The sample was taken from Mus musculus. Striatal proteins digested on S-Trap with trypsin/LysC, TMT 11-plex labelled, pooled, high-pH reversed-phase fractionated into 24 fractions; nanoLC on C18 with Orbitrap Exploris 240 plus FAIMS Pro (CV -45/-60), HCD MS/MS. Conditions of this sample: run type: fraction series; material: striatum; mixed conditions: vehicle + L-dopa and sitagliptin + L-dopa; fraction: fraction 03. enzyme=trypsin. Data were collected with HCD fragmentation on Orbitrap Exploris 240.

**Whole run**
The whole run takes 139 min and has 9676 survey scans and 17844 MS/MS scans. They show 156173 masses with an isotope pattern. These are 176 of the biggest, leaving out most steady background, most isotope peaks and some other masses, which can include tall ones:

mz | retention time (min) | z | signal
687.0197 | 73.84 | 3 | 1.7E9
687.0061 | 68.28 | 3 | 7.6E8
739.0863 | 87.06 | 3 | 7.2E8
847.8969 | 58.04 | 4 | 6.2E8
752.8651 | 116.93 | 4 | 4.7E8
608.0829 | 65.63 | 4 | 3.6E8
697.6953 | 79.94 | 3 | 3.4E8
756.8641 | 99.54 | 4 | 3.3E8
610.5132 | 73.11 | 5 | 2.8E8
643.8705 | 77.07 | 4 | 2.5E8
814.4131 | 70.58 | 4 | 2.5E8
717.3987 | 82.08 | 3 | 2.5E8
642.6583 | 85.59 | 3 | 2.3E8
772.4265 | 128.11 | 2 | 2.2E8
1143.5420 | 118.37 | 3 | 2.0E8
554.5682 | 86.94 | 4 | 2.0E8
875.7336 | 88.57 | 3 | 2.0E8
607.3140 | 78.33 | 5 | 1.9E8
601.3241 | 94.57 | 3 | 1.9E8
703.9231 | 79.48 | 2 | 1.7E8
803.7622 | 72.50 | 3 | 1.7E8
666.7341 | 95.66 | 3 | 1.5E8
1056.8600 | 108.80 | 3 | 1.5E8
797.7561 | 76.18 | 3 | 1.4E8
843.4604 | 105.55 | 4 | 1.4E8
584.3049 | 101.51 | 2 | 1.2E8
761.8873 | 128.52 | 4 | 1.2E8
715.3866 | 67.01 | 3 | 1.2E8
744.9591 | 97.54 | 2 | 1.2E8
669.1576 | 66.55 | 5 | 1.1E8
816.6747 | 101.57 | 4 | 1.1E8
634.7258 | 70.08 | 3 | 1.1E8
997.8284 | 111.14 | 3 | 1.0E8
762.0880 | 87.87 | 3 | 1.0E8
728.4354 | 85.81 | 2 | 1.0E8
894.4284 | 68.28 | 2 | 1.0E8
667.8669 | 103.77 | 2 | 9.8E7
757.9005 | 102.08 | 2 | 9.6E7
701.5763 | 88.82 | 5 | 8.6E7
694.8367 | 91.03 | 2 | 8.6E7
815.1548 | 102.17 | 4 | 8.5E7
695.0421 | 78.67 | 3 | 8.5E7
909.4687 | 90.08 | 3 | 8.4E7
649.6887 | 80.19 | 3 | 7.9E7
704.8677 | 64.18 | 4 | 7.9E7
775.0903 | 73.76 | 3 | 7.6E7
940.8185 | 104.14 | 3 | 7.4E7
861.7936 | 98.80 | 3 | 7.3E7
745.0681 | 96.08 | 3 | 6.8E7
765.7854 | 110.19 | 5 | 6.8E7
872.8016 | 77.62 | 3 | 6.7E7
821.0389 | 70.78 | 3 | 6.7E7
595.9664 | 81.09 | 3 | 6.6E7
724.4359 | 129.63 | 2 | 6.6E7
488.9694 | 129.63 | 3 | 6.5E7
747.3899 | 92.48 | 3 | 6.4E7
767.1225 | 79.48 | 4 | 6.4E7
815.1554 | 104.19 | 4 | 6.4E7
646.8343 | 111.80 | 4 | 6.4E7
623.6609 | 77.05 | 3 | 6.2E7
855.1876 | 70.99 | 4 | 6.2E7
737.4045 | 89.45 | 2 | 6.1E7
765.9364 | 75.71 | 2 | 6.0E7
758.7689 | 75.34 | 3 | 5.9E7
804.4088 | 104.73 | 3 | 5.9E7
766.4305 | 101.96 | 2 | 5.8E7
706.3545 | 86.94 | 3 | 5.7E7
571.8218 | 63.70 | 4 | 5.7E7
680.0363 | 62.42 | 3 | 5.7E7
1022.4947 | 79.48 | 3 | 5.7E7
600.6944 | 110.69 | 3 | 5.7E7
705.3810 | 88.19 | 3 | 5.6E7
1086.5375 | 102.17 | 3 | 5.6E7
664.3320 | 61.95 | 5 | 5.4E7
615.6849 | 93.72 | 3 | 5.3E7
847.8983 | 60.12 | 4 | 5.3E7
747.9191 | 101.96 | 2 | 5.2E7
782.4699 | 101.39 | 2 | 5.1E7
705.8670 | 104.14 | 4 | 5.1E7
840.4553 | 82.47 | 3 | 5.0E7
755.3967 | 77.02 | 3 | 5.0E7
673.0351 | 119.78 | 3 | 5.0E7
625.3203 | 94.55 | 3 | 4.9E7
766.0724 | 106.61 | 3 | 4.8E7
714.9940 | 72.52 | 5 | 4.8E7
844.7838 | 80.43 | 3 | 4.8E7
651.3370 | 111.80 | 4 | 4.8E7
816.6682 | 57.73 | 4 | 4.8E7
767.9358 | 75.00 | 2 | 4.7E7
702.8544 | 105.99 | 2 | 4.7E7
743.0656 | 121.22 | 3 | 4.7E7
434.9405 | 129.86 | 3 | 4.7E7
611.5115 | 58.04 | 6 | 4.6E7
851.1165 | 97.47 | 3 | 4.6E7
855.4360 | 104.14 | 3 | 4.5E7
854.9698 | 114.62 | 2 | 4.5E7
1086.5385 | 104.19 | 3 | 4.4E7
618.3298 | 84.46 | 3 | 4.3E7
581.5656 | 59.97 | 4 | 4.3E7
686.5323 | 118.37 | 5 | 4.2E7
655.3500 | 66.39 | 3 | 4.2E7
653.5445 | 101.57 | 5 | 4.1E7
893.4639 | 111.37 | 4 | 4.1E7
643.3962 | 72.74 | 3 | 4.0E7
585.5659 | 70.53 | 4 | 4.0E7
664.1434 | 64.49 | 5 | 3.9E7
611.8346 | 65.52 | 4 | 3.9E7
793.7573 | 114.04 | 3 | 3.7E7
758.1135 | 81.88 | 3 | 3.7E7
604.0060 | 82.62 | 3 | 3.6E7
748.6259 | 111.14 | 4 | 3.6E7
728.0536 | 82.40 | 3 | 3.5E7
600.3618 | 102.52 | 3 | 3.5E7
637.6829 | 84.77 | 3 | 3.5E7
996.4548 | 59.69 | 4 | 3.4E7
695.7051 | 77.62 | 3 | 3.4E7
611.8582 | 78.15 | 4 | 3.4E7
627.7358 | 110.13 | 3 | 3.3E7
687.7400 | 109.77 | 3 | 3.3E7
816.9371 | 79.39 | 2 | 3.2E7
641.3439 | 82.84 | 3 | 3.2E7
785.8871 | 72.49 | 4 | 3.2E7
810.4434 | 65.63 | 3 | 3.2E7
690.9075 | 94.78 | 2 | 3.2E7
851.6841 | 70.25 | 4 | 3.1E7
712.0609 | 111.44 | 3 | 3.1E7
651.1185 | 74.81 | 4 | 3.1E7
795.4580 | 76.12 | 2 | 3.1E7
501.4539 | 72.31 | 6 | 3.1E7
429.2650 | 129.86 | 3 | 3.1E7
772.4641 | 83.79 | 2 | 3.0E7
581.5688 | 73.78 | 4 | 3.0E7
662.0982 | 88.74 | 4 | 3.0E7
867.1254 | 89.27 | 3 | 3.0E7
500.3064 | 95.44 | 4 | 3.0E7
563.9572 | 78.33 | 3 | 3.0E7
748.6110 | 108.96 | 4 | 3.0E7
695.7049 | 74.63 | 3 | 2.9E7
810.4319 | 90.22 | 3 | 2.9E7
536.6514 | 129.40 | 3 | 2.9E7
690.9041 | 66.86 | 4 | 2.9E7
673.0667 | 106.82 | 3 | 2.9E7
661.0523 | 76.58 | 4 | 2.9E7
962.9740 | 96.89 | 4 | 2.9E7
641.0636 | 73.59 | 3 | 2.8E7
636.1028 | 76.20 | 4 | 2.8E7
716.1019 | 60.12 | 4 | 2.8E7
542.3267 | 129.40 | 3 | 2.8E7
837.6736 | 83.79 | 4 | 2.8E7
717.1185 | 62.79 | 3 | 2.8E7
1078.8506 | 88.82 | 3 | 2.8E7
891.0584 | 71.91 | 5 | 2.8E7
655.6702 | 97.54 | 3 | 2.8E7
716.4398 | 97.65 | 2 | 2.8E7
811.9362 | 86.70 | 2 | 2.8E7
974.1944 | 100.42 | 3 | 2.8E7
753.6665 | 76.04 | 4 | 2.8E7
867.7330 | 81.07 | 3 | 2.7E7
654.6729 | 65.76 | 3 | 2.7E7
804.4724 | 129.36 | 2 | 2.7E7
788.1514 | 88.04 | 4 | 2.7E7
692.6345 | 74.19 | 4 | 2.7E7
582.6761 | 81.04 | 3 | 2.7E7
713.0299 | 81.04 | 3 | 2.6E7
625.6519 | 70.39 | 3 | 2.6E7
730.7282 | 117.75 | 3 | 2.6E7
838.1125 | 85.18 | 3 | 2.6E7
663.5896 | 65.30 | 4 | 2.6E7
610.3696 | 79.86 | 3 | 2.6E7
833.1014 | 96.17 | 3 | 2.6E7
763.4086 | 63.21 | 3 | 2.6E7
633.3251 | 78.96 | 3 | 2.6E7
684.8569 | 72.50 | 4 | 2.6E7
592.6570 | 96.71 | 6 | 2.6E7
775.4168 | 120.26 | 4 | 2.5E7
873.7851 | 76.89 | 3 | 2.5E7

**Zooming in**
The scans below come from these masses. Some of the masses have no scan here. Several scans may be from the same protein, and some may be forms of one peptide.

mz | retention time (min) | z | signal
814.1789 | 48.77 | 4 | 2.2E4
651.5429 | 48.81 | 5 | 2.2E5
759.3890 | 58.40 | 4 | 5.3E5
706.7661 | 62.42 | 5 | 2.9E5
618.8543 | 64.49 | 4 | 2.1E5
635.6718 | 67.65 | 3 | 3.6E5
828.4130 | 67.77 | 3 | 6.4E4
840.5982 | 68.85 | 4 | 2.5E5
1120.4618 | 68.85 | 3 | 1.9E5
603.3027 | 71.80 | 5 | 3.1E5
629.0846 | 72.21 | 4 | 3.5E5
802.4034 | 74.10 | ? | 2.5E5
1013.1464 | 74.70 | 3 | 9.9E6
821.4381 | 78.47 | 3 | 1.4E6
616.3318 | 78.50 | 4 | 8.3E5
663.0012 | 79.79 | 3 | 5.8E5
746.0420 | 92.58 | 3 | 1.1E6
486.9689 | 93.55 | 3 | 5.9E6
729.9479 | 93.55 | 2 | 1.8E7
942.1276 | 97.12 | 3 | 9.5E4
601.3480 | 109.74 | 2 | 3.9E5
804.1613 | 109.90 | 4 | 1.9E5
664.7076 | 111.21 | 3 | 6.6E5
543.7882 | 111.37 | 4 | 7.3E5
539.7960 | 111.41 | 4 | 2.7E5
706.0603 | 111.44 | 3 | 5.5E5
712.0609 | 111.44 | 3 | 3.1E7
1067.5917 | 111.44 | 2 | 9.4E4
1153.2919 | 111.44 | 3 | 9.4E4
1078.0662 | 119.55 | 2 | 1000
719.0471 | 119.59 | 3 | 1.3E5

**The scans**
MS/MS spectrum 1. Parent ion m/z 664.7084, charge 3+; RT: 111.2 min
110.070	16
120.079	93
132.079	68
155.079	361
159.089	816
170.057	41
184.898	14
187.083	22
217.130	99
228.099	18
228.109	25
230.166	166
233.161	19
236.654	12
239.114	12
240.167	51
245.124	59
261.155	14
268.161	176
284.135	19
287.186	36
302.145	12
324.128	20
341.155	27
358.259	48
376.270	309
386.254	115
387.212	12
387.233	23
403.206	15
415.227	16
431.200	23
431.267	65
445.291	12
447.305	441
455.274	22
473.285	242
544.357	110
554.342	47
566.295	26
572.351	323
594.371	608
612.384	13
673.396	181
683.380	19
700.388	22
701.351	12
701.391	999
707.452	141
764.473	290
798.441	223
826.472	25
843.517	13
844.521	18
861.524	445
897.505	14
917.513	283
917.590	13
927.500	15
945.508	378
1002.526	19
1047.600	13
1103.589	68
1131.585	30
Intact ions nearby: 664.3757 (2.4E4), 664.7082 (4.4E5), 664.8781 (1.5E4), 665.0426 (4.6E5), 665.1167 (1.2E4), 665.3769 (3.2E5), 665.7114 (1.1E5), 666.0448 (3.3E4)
Shortlist:
  [TMT6plex]-GVSVEPFWPGLFAK[TMT6plex] (very high)
Labelled peaks:
376.270,y1
447.305,y2
594.371,y3
707.452,y4
764.473,y5
861.524,y6
431.267,y6++
1047.600,y7
287.186,b1
386.254,b2
473.285,b3
572.351,b4
701.391,b5
798.441,b6
945.508,b7
1131.585,b8
455.274,b3-H2O
554.342,b4-H2O
683.380,b5-H2O
927.500,b7-H2O
358.259,a2
445.291,a3
544.357,a4
673.396,a5
917.513,a7
1103.589,a8
155.079,int. PG
217.130,int. PF-CO
233.161,int. LF-CO
245.124,int. PF
261.155,int. LF
268.161,int. PGL
284.135,int. WP
341.155,int. WPG
415.227,int. PGLF
431.200,int. PFW
120.079,imm F
159.089,imm W
230.166,intact tag

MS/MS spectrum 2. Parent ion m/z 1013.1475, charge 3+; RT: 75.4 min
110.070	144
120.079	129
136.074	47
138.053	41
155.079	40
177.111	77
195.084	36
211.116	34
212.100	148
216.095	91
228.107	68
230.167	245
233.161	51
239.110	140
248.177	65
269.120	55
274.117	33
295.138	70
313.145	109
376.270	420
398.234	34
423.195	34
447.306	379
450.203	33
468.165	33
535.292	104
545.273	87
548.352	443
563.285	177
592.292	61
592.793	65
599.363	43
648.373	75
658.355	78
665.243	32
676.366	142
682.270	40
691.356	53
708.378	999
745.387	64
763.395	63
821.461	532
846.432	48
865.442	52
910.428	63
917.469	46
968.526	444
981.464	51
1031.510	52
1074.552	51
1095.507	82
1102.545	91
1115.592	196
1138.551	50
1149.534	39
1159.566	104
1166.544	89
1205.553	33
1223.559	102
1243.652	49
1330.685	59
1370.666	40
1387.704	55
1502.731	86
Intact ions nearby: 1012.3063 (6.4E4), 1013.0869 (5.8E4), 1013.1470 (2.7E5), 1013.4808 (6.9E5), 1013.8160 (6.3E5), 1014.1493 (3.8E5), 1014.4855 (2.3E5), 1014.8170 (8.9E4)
Shortlist: unidentified

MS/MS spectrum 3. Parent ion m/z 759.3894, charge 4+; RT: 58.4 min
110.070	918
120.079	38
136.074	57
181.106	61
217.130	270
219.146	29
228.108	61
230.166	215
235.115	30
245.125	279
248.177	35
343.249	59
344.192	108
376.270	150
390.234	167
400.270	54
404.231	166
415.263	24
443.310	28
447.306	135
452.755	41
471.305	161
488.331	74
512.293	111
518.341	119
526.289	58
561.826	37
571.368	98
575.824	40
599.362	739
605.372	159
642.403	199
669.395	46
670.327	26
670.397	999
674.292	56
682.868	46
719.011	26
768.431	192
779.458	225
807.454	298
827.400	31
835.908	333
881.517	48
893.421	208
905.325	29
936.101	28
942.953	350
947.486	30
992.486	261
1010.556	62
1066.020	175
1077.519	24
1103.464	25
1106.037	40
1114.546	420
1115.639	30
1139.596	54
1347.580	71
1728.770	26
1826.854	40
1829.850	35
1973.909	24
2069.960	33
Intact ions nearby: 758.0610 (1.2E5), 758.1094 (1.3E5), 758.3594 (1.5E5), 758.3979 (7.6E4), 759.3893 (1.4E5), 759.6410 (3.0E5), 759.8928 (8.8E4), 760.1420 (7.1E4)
Shortlist:
  [TMT6plex]-LGAQAHPFVVDC[Carbamidomethyl]SQREEIYSAAK[TMT6plex] (very high)
Labelled peaks:
376.270,y1
447.306,y2
518.341,y3
605.372,y4
768.431,y5
881.517,y6
1010.556,y7
1139.596,y8
835.908,y12++
893.421,y13++
942.953,y14++
992.486,y15++
1066.020,y16++
1114.546,y17++
343.249,b1
400.270,b2
471.305,b3
599.362,b4
670.397,b5
807.454,b6
404.231,b6++
452.755,b7++
526.289,b8++
575.824,b9++
682.868,b11++
1077.519,b17++
827.400,y12-NH3++
1106.037,y17-NH3++
443.310,a3
571.368,a4
642.403,a5
779.458,a6
217.130,int. PF-CO
235.115,int. HP
245.125,int. PF
344.192,int. PFV
110.070,imm H
120.079,imm F
136.074,imm Y
230.166,intact tag

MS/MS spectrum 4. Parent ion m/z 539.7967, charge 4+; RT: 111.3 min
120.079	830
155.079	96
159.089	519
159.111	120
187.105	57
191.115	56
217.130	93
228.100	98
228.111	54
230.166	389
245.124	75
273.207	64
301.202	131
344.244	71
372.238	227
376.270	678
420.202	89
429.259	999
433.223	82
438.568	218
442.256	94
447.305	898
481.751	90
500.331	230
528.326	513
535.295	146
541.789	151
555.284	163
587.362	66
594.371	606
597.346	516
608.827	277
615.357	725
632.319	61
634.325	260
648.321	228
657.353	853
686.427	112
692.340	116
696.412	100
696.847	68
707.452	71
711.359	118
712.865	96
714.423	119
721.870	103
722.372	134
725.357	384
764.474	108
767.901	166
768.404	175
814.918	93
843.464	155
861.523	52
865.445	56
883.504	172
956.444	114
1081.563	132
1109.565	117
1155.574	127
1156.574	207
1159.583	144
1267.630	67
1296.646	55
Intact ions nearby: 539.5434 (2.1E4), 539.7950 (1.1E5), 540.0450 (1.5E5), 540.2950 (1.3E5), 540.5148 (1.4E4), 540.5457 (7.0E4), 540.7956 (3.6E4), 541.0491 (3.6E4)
Shortlist: no reliable match

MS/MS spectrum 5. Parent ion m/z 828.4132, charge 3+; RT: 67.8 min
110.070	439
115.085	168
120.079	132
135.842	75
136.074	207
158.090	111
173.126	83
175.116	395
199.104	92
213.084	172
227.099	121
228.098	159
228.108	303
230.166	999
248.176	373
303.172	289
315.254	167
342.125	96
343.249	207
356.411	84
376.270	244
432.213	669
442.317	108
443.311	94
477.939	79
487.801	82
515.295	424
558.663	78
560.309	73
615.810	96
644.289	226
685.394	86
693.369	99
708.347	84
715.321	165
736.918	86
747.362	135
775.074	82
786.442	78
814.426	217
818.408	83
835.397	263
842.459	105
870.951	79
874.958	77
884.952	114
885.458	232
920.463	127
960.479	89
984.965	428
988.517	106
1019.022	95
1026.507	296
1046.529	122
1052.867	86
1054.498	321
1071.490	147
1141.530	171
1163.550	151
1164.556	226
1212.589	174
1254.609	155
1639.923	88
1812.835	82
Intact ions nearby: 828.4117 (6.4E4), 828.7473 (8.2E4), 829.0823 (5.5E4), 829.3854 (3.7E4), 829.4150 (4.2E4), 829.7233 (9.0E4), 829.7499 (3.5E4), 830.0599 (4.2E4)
Shortlist:
  [TMT6plex]-LGDLGEGSRDLSPELAPDEGAR (very high)
Labelled peaks:
175.116,y1
303.172,y3
432.213,y4
644.289,y6
715.321,y7
1054.498,y10
1141.530,y11
1254.609,y12
835.397,y16++
984.965,y19++
343.249,b1
515.295,b3
685.394,b5
884.952,b15++
920.463,b16++
1026.507,b18++
158.090,y1-NH3
1212.589,b10-NH3
960.479,b17-NH3++
315.254,a1
342.125,int. PDE
230.166,intact tag
885.458,b15++ isotope

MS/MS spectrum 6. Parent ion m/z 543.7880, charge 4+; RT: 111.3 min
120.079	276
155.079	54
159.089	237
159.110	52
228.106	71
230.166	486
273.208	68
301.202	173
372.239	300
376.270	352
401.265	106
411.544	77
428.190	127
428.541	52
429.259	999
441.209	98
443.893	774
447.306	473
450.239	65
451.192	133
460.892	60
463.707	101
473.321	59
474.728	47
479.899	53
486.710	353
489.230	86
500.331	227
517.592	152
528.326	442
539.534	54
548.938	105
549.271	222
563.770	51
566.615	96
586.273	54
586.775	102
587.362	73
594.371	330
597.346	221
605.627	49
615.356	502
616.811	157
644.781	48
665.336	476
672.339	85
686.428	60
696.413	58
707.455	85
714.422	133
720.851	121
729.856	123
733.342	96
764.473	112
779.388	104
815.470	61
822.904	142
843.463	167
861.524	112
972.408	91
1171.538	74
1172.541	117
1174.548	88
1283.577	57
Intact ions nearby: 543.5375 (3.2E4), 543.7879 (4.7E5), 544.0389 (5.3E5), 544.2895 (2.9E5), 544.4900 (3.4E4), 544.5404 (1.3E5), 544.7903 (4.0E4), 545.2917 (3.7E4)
Shortlist: no peptide assigned

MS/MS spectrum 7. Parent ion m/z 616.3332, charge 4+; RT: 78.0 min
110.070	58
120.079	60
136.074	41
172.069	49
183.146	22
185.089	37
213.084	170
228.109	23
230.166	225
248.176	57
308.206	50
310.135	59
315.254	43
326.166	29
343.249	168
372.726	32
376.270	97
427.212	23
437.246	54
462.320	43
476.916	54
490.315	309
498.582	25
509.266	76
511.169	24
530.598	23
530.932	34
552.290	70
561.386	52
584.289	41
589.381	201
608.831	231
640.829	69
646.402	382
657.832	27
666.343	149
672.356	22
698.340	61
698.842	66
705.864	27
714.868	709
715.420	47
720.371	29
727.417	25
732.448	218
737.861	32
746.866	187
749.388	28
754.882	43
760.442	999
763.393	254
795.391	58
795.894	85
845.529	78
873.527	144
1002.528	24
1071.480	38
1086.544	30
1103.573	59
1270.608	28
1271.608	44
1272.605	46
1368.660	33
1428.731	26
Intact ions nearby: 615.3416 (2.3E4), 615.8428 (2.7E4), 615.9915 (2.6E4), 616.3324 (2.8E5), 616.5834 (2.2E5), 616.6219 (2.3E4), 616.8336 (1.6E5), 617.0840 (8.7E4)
Shortlist:
  [TMT6plex]-LFVGNLPPDITEEEM[Oxidation]RK[TMT6plex] (very high)
Labelled peaks:
376.270,y1
584.289,y7++
640.829,y8++
698.340,y9++
746.866,y10++
795.391,y11++
530.598,y11+++
343.249,b1
490.315,b2
589.381,b3
646.402,b4
760.442,b5
873.527,b6
1002.528,y6-CH4SO
1103.573,y7-CH4SO
552.290,y7-CH4SO++
608.831,y8-CH4SO++
666.343,y9-CH4SO++
1428.731,y10-CH4SO
714.868,y10-CH4SO++
737.861,y10-H2O++
763.393,y11-CH4SO++
315.254,a1
462.320,a2
561.386,a3
732.448,a5
845.529,a6
172.069,int. GN
185.089,int. PD-CO
213.084,int. PD
310.135,int. PPD
326.166,int. PDI
427.212,int. PDIT
120.079,imm F
230.166,intact tag
530.932,y11+++ isotope
698.842,y9++ isotope
795.894,y11++ isotope

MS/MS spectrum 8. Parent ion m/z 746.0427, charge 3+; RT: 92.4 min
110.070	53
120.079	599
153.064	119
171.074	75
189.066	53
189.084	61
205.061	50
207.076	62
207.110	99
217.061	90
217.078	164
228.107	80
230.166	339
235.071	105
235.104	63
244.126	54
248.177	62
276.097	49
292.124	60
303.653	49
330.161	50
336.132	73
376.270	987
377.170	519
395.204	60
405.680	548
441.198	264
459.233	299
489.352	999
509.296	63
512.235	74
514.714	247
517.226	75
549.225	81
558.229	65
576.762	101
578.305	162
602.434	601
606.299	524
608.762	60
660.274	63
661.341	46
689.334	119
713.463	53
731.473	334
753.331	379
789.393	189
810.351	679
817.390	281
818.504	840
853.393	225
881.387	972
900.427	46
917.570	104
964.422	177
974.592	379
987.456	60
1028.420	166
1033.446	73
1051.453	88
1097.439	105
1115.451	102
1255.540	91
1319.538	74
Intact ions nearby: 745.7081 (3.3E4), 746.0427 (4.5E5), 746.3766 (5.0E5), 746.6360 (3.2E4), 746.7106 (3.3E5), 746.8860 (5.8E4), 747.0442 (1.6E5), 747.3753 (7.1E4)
Shortlist:
  [TMT6plex]-NDFM[Oxidation]GAM[Oxidation]SFGVSELLK[TMT6plex] (very high)
Labelled peaks:
376.270,y1
489.352,y2
602.434,y3
731.473,y4
818.504,y5
917.570,y6
974.592,y7
459.233,b2
606.299,b3
753.331,b4
810.351,b5
881.387,b6
1028.420,b7
1115.451,b8
1319.538,b10
713.463,y4-H2O
689.334,b4-CH4SO
817.390,b6-CH4SO
964.422,b7-CH4SO
1051.453,b8-CH4SO
1097.439,b8-H2O
1255.540,b10-CH4SO
578.305,a3
853.393,a6
189.084,int. SE-CO
205.061,int. M[Oxidation]G
207.076,int. M[Oxidation]S-CO
207.110,int. SF-CO
217.061,int. M[Oxidation]S-H2O
217.078,int. SE
235.071,int. M[Oxidation]S
235.104,int. SF
244.126,int. GVS
276.097,int. M[Oxidation]GA
292.124,int. SFG
330.161,int. SEL
120.079,imm F
230.166,intact tag

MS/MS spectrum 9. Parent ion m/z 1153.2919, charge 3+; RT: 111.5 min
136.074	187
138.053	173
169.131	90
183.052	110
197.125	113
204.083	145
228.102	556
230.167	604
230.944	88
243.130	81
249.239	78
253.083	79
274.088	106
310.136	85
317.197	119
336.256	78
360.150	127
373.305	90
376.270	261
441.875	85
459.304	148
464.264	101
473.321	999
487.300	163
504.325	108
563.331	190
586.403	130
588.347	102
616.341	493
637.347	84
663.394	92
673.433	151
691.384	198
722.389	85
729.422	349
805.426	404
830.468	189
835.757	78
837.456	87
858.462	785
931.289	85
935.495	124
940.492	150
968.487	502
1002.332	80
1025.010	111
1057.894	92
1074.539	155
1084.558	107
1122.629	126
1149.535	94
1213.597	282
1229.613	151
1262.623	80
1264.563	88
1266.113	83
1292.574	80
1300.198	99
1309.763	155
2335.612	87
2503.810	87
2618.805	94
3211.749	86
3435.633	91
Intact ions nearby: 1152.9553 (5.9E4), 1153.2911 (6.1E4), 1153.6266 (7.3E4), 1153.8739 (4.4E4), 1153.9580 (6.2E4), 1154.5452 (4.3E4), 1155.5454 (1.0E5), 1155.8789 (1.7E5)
Shortlist:
  [TMT6plex]-SGLELEPEEPPGWRELVPPDTLLSLPK[TMT6plex] at M+1 (very high)
Labelled peaks:
376.270,y1
473.321,y2
586.403,y3
673.433,y4
1309.763,y10
1122.629,y18++
1300.198,y21++
317.197,b1
487.300,b3
616.341,b4
729.422,b5
858.462,b6
1084.558,b8
1213.597,b9
1025.010,b16++
1074.539,b17++
459.304,a3
588.347,a4
830.468,a6
169.131,int. VP-CO
197.125,int. VP
243.130,int. LE
310.136,int. PPD
637.347,int. PPDTLL
230.167,intact tag

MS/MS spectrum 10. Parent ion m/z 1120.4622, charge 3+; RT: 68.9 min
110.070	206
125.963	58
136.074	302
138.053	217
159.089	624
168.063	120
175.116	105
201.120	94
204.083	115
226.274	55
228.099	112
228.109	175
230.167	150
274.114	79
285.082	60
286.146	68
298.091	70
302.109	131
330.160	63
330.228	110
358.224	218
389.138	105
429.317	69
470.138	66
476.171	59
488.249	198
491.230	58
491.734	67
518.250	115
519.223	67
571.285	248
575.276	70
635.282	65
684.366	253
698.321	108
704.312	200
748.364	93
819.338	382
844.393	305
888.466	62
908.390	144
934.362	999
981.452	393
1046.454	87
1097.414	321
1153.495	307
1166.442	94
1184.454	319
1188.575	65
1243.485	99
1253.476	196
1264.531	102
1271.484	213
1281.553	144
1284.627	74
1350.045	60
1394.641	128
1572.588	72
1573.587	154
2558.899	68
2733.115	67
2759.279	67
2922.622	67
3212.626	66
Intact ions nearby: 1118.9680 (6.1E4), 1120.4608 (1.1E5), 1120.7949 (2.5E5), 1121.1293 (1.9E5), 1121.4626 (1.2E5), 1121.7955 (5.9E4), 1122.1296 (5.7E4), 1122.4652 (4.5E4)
Shortlist:
  [TMT6plex]-QC[Carbamidomethyl]GEDDYSSWDLTDLQGDHC[Carbamidomethyl]IM[Oxidation]GQQR (very high)
Labelled peaks:
175.116,y1
488.249,y4
635.282,y5
748.364,y6
908.390,y7
358.224,b1
518.250,b2
575.276,b3
704.312,b4
819.338,b5
934.362,b6
1097.414,b7
1184.454,b8
1271.484,b9
1572.588,b11
286.146,y2-NH3
571.285,y5-CH4SO
684.366,y6-CH4SO
844.393,y7-CH4SO
981.452,y8-CH4SO
1153.495,y10-CH4SO
1281.553,y11-CH4SO
1394.641,y12-CH4SO
1166.442,b8-H2O
1253.476,b9-H2O
330.228,a1
1243.485,a9
274.114,int. SW
298.091,int. HC[Carbamidomethyl]
302.109,int. WD
330.160,int. DLT
389.138,int. SWD
470.138,int. GDHC[Carbamidomethyl]
476.171,int. SSWD
110.070,imm H
136.074,imm Y
159.089,imm W
230.167,intact tag

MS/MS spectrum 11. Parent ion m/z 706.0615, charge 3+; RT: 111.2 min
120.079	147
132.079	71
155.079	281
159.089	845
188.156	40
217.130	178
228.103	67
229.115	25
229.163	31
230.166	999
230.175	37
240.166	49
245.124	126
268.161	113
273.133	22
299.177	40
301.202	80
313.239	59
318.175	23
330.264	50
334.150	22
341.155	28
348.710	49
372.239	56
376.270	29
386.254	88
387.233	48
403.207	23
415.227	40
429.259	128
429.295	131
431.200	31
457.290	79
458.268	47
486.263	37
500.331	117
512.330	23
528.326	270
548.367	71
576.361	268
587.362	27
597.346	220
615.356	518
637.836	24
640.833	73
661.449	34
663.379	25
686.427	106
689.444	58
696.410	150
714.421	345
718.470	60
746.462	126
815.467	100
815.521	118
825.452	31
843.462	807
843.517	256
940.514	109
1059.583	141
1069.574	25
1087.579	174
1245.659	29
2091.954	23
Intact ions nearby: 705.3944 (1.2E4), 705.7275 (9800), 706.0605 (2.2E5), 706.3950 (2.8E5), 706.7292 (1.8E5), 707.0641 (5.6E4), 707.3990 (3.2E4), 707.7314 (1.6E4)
Shortlist: unknown

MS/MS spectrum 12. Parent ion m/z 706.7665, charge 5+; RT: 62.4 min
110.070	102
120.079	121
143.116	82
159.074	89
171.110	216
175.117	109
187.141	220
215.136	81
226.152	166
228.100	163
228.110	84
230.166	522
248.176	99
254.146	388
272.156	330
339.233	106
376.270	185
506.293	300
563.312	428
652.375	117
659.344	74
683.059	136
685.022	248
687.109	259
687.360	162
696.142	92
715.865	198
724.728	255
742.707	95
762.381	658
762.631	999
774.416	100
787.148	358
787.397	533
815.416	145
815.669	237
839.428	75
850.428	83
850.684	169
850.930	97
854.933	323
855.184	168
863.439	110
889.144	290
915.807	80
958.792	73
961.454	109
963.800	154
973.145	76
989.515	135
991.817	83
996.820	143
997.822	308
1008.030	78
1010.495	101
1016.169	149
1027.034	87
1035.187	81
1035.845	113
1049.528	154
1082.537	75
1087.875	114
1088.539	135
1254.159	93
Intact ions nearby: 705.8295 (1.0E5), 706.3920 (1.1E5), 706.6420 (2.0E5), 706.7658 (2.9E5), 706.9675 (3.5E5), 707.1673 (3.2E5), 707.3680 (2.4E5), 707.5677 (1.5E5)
Shortlist: none found

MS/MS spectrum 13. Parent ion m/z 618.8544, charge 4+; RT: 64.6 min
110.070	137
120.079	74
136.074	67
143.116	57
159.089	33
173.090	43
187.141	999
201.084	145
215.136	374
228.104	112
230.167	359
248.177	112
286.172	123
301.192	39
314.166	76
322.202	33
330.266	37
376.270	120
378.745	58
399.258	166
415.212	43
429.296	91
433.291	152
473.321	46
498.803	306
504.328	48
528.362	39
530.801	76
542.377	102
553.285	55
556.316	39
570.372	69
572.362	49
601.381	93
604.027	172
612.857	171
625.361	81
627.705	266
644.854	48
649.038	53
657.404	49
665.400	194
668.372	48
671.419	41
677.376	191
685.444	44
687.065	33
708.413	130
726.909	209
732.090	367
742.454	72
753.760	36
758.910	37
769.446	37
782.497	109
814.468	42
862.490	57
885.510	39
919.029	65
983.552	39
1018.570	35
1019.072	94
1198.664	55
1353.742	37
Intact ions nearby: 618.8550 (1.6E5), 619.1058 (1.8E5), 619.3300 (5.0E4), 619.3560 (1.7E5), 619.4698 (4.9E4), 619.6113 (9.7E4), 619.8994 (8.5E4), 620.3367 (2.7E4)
Shortlist:
  TLAEIAK[TMT6plex]VELDNM[Oxidation]PLRGK[TMT6plex] (very high)
Labelled peaks:
376.270,y1
433.291,y2
530.801,y7++
644.854,y9++
758.910,y11++
625.361,y12+++
649.038,y13+++
215.136,b2
286.172,b3
415.212,b4
572.362,y3-NH3
685.444,y4-NH3
782.497,y5-NH3
498.803,y7-CH4SO++
612.857,y9-CH4SO++
1353.742,y10-CH4SO
726.909,y11-CH4SO++
187.141,a2
314.166,int. LAE
528.362,int. AK[TMT6plex]V
542.377,int. IAK[TMT6plex]
657.404,int. AK[TMT6plex]VE
671.419,int. EIAK[TMT6plex]
230.167,intact tag

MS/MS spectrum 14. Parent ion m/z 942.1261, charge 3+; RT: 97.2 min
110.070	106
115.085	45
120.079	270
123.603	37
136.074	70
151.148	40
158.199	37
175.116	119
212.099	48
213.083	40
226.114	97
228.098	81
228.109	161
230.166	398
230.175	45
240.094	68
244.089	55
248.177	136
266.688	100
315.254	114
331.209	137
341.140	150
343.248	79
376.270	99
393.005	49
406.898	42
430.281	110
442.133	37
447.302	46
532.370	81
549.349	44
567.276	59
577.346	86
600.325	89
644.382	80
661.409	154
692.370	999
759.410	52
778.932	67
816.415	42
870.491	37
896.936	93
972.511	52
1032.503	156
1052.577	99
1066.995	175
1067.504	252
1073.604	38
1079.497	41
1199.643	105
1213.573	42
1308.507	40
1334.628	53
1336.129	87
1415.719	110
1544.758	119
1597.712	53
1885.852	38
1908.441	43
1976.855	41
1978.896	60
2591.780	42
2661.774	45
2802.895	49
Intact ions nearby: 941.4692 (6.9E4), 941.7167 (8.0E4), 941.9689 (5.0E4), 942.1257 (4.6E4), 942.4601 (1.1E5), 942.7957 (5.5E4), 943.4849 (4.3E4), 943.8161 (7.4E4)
Shortlist:
  [TMT6plex]-ISFDPQDTFESEFYLDEK[TMT6plex]R (very high)
Labelled peaks:
175.116,y1
532.370,y2
266.688,y2++
661.409,y3
331.209,y3++
1052.577,y6
1199.643,y7
600.325,y7++
1415.719,y9
1544.758,y10
896.936,y12++
1066.995,y15++
343.248,b1
430.281,b2
577.346,b3
692.370,b4
1032.503,b7
644.382,y3-NH3
759.410,y4-NH3
315.254,a1
549.349,a3
213.083,int. DP
226.114,int. PQ
244.089,int. QD
341.140,int. DPQ
120.079,imm F
136.074,imm Y
230.166,intact tag
1067.504,y15++ isotope

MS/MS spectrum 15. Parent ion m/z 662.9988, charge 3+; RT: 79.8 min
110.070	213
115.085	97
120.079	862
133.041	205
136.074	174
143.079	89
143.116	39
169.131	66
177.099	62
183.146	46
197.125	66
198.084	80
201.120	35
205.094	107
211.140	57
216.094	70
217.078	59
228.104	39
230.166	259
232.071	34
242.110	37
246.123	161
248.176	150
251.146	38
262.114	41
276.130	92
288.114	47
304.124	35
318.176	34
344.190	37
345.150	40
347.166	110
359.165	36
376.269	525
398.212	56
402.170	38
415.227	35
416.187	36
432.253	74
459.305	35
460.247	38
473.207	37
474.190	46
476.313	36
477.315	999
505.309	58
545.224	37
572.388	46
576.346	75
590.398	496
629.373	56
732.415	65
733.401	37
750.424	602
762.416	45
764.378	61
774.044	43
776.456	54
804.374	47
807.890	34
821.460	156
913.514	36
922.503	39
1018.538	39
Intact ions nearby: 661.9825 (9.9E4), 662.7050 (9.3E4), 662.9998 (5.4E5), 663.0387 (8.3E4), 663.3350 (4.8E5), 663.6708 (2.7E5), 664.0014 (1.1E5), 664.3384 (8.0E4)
Shortlist:
  AAFGLSEAGFNTAC[Carbamidomethyl]LTK[TMT6plex] (very high)
Labelled peaks:
376.269,y1
477.315,y2
590.398,y3
750.424,y4
821.460,y5
922.503,y6
764.378,y12++
143.079,b2
347.166,b4
460.247,b5
804.374,b9
459.305,y2-H2O
572.388,y3-H2O
732.415,y4-H2O
733.401,y4-NH3
1018.538,y7-H2O
115.085,a2
432.253,a5
177.099,int. FG-CO
198.084,int. NT-H2O
201.120,int. LS
205.094,int. FG
216.094,int. NT
217.078,int. SE
232.071,int. AC[Carbamidomethyl]
262.114,int. FN
276.130,int. AFG
288.114,int. SEA
318.176,int. FGL
345.150,int. AC[Carbamidomethyl]L
120.079,imm F
133.041,imm C(cam)
230.166,intact tag

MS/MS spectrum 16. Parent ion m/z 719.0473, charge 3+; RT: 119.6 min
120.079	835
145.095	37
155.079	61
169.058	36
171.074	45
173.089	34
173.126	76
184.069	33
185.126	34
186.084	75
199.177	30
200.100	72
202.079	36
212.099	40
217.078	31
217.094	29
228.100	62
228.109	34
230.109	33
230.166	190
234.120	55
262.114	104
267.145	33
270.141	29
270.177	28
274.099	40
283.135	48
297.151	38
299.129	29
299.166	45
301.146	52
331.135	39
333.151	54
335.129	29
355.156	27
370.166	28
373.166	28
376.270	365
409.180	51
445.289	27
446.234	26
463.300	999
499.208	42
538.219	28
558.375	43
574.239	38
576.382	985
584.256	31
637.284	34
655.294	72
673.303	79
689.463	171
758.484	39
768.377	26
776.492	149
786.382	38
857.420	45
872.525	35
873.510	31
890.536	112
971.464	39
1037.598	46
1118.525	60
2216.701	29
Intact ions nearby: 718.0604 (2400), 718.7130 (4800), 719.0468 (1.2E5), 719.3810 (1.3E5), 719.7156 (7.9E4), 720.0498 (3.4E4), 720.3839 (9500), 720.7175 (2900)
Shortlist:
  AGATSEGVLANFFNSLLSK[TMT6plex] (very high)
Labelled peaks:
376.270,y1
463.300,y2
576.382,y3
689.463,y4
776.492,y5
890.536,y6
1037.598,y7
200.100,b3
301.146,b4
574.239,b7
673.303,b8
786.382,b9
857.420,b10
971.464,b11
1118.525,b12
445.289,y2-H2O
558.375,y3-H2O
758.484,y5-H2O
872.525,y6-H2O
873.510,y6-NH3
283.135,b4-H2O
370.166,b5-H2O
499.208,b6-H2O
655.294,b8-H2O
768.377,b9-H2O
145.095,int. AT-CO
155.079,int. AT-H2O
173.089,int. AT
184.069,int. NS-H2O
185.126,int. LA
186.084,int. AN
202.079,int. NS
212.099,int. GAT-H2O
217.078,int. SE
230.109,int. GAT
234.120,int. NF-CO
262.114,int. NF
270.177,int. GVL
274.099,int. SEG
299.166,int. LAN
333.151,int. ANF
373.166,int. SEGV
409.180,int. NFF
446.234,int. LANF
120.079,imm F
230.166,intact tag

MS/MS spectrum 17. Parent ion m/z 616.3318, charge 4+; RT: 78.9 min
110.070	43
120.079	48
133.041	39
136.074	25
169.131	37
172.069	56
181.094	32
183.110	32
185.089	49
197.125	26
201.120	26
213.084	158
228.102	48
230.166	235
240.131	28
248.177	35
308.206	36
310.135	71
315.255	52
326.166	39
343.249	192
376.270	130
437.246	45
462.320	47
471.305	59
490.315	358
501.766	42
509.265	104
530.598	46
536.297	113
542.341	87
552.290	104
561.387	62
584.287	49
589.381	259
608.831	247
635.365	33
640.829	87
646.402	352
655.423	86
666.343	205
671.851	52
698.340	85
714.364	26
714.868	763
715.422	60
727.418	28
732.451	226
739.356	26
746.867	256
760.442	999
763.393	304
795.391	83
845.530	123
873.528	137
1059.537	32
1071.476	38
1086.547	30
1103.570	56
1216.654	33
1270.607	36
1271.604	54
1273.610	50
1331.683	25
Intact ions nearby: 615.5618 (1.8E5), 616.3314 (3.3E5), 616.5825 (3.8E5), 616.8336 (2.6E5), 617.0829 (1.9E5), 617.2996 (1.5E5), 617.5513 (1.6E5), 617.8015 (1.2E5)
Same precursor as scan 7. Recurring here: that scan's b6, y1, y7++, y8++, y9++, y10++, y11++ and y11+++.
Shortlist:
  [TMT6plex]-LFVGNLPPDITEEEM[Oxidation]RK[TMT6plex] (very high)
Labelled peaks:
376.270,y1
584.287,y7++
640.829,y8++
698.340,y9++
746.867,y10++
795.391,y11++
530.598,y11+++
343.249,b1
490.315,b2
589.381,b3
646.402,b4
760.442,b5
873.528,b6
1103.570,y7-CH4SO
552.290,y7-CH4SO++
1216.654,y8-CH4SO
608.831,y8-CH4SO++
1331.683,y9-CH4SO
666.343,y9-CH4SO++
714.868,y10-CH4SO++
763.393,y11-CH4SO++
315.255,a1
462.320,a2
561.387,a3
732.451,a5
845.530,a6
172.069,int. GN
185.089,int. PD-CO
213.084,int. PD
310.135,int. PPD
326.166,int. PDI
120.079,imm F
230.166,intact tag

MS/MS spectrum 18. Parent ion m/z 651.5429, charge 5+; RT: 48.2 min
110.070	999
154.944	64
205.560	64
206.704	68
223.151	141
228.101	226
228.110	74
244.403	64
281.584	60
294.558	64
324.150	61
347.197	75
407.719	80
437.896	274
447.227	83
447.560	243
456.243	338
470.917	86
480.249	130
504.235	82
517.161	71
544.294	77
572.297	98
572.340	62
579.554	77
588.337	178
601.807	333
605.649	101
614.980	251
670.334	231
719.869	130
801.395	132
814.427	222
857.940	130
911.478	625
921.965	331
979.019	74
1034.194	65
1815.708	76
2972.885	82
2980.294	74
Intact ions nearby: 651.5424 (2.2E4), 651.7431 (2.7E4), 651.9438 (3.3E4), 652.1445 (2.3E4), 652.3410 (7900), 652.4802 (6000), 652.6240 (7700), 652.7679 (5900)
Shortlist:
  [TMT6plex]-GC[Carbamidomethyl]GPEK[TMT6plex]DHVYLQLHHLPPEQLATR (very high)
Labelled peaks:
347.197,y3
588.337,y5
814.427,y7
407.719,y7++
911.478,y8
456.243,y8++
504.235,b3
544.294,b6++
601.807,b7++
670.334,b8++
447.227,b8+++
719.869,b9++
480.249,b9+++
801.395,b10++
857.940,b11++
572.297,b11+++
921.965,b12++
614.980,b12+++
324.150,int. PPE
110.070,imm H

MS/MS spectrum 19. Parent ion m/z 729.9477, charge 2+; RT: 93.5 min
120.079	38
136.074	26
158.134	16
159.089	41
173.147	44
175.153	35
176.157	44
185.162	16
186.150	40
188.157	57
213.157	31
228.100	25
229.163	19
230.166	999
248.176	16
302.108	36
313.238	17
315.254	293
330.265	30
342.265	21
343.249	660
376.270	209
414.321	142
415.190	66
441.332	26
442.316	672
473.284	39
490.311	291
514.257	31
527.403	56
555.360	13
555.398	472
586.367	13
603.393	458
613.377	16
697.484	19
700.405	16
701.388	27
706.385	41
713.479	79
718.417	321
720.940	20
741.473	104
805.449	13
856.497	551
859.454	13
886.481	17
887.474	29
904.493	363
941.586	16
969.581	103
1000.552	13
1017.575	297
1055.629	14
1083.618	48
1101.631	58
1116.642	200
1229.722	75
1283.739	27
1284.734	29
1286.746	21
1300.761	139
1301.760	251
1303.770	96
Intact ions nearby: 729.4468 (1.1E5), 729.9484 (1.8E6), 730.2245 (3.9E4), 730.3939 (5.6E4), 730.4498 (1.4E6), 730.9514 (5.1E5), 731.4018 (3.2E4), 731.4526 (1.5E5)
Shortlist:
  [TMT6plex]-LVLWDINK[TMT6plex] (very high)
Labelled peaks:
376.270,y1
490.311,y2
603.393,y3
718.417,y4
904.493,y5
1017.575,y6
1116.642,y7
343.249,b1
442.316,b2
555.398,b3
741.473,b4
856.497,b5
969.581,b6
1083.618,b7
473.284,y2-NH3
586.367,y3-NH3
700.405,y4-H2O
701.388,y4-NH3
886.481,y5-H2O
887.474,y5-NH3
1000.552,y6-NH3
315.254,a1
414.321,a2
527.403,a3
713.479,a4
941.586,a6
1055.629,a7
720.940,precursor-H2O++
185.162,int. VL-CO
213.157,int. VL
302.108,int. WD
415.190,int. LWD
514.257,int. VLWD
159.089,imm W
230.166,intact tag

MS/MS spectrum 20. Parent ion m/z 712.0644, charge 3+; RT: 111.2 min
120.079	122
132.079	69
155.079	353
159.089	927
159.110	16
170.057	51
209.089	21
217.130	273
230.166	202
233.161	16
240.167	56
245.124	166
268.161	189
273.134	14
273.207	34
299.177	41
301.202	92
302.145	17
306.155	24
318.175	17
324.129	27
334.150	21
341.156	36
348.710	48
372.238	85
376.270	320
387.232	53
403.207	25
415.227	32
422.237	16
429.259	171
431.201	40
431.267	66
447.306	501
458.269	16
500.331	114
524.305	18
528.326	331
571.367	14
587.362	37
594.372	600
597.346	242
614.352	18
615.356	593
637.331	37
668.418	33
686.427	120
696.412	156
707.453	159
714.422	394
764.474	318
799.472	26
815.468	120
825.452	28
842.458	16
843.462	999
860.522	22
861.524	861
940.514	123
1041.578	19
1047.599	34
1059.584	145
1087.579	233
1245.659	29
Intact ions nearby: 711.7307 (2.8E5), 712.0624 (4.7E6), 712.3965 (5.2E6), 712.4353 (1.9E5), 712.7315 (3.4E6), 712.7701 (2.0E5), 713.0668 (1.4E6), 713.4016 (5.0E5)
Compared with scan 1, this peptide measures about 142.07 Da heavier. Recurring here: scan 1's y1, y2, y3, y4, y5, y6, y6++ and y7. Shifted by that mass: that scan's b1 to 429.259 (b3 here), b2 to 528.326 (b4 here), b3 to 615.356 (b5 here), b4 to 714.422 (b6 here), b5 to 843.462 (b7 here).
Shortlist:
  [TMT6plex]-AAGVSVEPFWPGLFAK[TMT6plex] (very high)
Labelled peaks:
376.270,y1
447.306,y2
594.372,y3
707.453,y4
764.474,y5
861.524,y6
431.267,y6++
1047.599,y7
524.305,y7++
301.202,b1
372.238,b2
429.259,b3
528.326,b4
615.356,b5
714.422,b6
843.462,b7
940.514,b8
1087.579,b9
597.346,b5-H2O
696.412,b6-H2O
825.452,b7-H2O
273.207,a1
500.331,a4
587.362,a5
686.427,a6
815.468,a7
1059.584,a9
155.079,int. PG
217.130,int. PF-CO
245.124,int. PF
268.161,int. PGL
306.155,int. FW-CO
318.175,int. GLF
334.150,int. FW
341.156,int. WPG
415.227,int. PGLF
431.201,int. PFW
120.079,imm F
159.089,imm W
230.166,intact tag

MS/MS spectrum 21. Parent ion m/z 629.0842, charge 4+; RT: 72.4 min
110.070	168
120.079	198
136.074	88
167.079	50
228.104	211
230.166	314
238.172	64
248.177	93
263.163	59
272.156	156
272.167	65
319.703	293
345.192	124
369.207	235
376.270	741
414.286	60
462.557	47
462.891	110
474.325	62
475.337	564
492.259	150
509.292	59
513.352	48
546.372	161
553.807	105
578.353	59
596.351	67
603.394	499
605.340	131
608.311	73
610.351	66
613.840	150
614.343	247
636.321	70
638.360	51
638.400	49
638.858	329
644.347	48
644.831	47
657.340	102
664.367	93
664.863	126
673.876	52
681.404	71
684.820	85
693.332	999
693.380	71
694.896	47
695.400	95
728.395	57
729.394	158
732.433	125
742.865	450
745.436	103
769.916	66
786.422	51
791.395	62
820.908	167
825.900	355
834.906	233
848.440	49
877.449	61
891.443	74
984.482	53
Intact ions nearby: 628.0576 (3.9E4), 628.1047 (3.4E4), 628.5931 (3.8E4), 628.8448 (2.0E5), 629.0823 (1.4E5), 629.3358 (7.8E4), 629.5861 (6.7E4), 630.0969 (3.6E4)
Shortlist:
  [TMT6plex]-DFIWGHREDVPSLEGAVK[TMT6plex] (very high)
Labelled peaks:
376.270,y1
475.337,y2
238.172,y2++
546.372,y3
603.394,y4
732.433,y5
345.192,b1
492.259,b2
605.340,b3
848.440,b5
693.332,b9++
462.557,b9+++
742.865,b10++
791.395,b11++
834.906,b12++
891.443,b13++
984.482,b15++
613.840,y10-NH3++
684.820,b9-NH3++
825.900,b12-H2O++
110.070,imm H
120.079,imm F
230.166,intact tag

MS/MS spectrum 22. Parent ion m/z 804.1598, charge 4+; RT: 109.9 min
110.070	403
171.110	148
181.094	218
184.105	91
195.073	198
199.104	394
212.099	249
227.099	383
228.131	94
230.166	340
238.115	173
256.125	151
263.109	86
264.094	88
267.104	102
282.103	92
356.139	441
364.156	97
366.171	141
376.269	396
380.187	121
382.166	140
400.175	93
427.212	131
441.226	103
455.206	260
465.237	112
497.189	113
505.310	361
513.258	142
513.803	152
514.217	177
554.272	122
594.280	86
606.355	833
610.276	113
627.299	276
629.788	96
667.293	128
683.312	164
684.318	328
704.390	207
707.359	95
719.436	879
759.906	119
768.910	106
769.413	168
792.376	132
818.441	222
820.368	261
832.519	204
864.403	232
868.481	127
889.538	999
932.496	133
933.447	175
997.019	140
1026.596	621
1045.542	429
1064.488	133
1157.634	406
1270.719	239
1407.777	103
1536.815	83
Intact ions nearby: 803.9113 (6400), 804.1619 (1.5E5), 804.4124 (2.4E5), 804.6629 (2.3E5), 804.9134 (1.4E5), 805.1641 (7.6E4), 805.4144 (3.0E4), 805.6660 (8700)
Shortlist:
  NPSTNLGPTLEPEEVVEHLMHGILTEK[TMT6plex] (very high)
Labelled peaks:
376.269,y1
505.310,y2
606.355,y3
719.436,y4
832.519,y5
889.538,y6
1026.596,y7
513.803,y7++
1157.634,y8
1270.719,y9
1407.777,y10
704.390,y10++
1536.815,y11
768.910,y11++
818.441,y12++
932.496,y14++
997.019,y15++
1045.542,y16++
212.099,b2
400.175,b4
514.217,b5
627.299,b6
684.318,b7
759.906,y11-H2O++
195.073,b2-NH3
282.103,b3-NH3
382.166,b4-H2O
497.189,b5-NH3
610.276,b6-NH3
667.293,b7-NH3
864.403,b9-H2O
184.105,a2
171.110,int. LG
181.094,int. PT-H2O
199.104,int. PT
227.099,int. EP
228.131,int. NL
238.115,int. GPT-H2O
256.125,int. GPT
267.104,int. EH
356.139,int. EPE
366.171,int. VEH
380.187,int. EHL
441.226,int. PTLE
455.206,int. PEEV
465.237,int. VVEH
513.258,int. PSTNL
554.272,int. PEEVV
683.312,int. PEEVVE
110.070,imm H
230.166,intact tag
769.413,y11++ isotope

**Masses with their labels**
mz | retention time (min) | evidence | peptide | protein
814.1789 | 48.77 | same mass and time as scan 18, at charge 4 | [TMT6plex]-GC[Carbamidomethyl]GPEK[TMT6plex]DHVYLQLHHLPPEQLATR | Sdha
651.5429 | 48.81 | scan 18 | [TMT6plex]-GC[Carbamidomethyl]GPEK[TMT6plex]DHVYLQLHHLPPEQLATR | Sdha
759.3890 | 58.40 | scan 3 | [TMT6plex]-LGAQAHPFVVDC[Carbamidomethyl]SQREEIYSAAK[TMT6plex] | Hsd17b11
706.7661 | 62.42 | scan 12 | unassigned | -
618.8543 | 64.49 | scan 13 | TLAEIAK[TMT6plex]VELDNM[Oxidation]PLRGK[TMT6plex] | Nono
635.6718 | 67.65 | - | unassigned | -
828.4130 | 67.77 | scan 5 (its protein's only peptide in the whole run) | [TMT6plex]-LGDLGEGSRDLSPELAPDEGAR | Bahd1 (rests on one peptide)
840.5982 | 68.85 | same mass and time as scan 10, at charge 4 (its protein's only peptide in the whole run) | [TMT6plex]-QC[Carbamidomethyl]GEDDYSSWDLTDLQGDHC[Carbamidomethyl]IM[Oxidation]GQQR | Sorcs2 (rests on one peptide)
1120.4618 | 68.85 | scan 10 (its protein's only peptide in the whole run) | [TMT6plex]-QC[Carbamidomethyl]GEDDYSSWDLTDLQGDHC[Carbamidomethyl]IM[Oxidation]GQQR | Sorcs2 (rests on one peptide)
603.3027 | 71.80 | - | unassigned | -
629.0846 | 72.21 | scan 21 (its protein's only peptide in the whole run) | [TMT6plex]-DFIWGHREDVPSLEGAVK[TMT6plex] | Pofut2 (rests on one peptide)
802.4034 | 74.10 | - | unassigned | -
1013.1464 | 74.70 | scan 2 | unassigned | -
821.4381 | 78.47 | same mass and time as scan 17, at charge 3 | [TMT6plex]-LFVGNLPPDITEEEM[Oxidation]RK[TMT6plex] | Nono
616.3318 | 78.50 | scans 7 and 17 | [TMT6plex]-LFVGNLPPDITEEEM[Oxidation]RK[TMT6plex] | Nono
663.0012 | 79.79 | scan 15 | AAFGLSEAGFNTAC[Carbamidomethyl]LTK[TMT6plex] | Sdha
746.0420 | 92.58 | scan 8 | [TMT6plex]-NDFM[Oxidation]GAM[Oxidation]SFGVSELLK[TMT6plex] | Prkcg
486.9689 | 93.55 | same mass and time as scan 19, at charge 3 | [TMT6plex]-LVLWDINK[TMT6plex] | Hsd17b11 (or a close relative)
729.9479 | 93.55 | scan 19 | [TMT6plex]-LVLWDINK[TMT6plex] | Hsd17b11 (or a close relative)
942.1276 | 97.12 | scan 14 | [TMT6plex]-ISFDPQDTFESEFYLDEK[TMT6plex]R | Serpina3k (or a close relative)
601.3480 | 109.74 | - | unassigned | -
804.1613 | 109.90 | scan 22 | NPSTNLGPTLEPEEVVEHLMHGILTEK[TMT6plex] | Hsd17b11
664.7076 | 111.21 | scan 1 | [TMT6plex]-GVSVEPFWPGLFAK[TMT6plex] | Rplp1
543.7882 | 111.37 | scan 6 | unassigned | -
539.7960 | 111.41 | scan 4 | unassigned | -
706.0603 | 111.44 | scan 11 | unassigned | -
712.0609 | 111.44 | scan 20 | [TMT6plex]-AAGVSVEPFWPGLFAK[TMT6plex] | Rplp1
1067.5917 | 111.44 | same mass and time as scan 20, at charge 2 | [TMT6plex]-AAGVSVEPFWPGLFAK[TMT6plex] | Rplp1
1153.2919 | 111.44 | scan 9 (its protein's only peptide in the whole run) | [TMT6plex]-SGLELEPEEPPGWRELVPPDTLLSLPK[TMT6plex] at M+1 | Arhgef1 (rests on one peptide)
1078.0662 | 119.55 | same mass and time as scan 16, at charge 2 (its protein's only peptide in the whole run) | AGATSEGVLANFFNSLLSK[TMT6plex] | Dync1li1 (rests on one peptide)
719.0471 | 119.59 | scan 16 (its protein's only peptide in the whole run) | AGATSEGVLANFFNSLLSK[TMT6plex] | Dync1li1 (rests on one peptide)

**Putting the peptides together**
- Scans 1 and 20: 2 peptides of Large ribosomal subunit protein P1 (Rplp1, P47955). These scans cover residues 34-49 of its 114 residues.
- Scans 3, 19 and 22: 3 peptides of Estradiol 17-beta-dehydrogenase 11 (Hsd17b11, Q9EQ06). These scans cover residues 63-70, 83-105 and 228-254 of its 298 residues. 1 of the peptides could also come from a close relative.
- Scans 7, 13 and 17: 2 peptides of Non-POU domain-containing octamer-binding protein (Nono, Q99K48). These scans cover residues 78-94 and 122-139 of its 473 residues.
- Scans 15 and 18: 2 peptides of Succinate dehydrogenase [ubiquinone] flavoprotein subunit, mitochondrial (Sdha, Q8K2B3). These scans cover residues 76-92 and 356-379 of its 664 residues.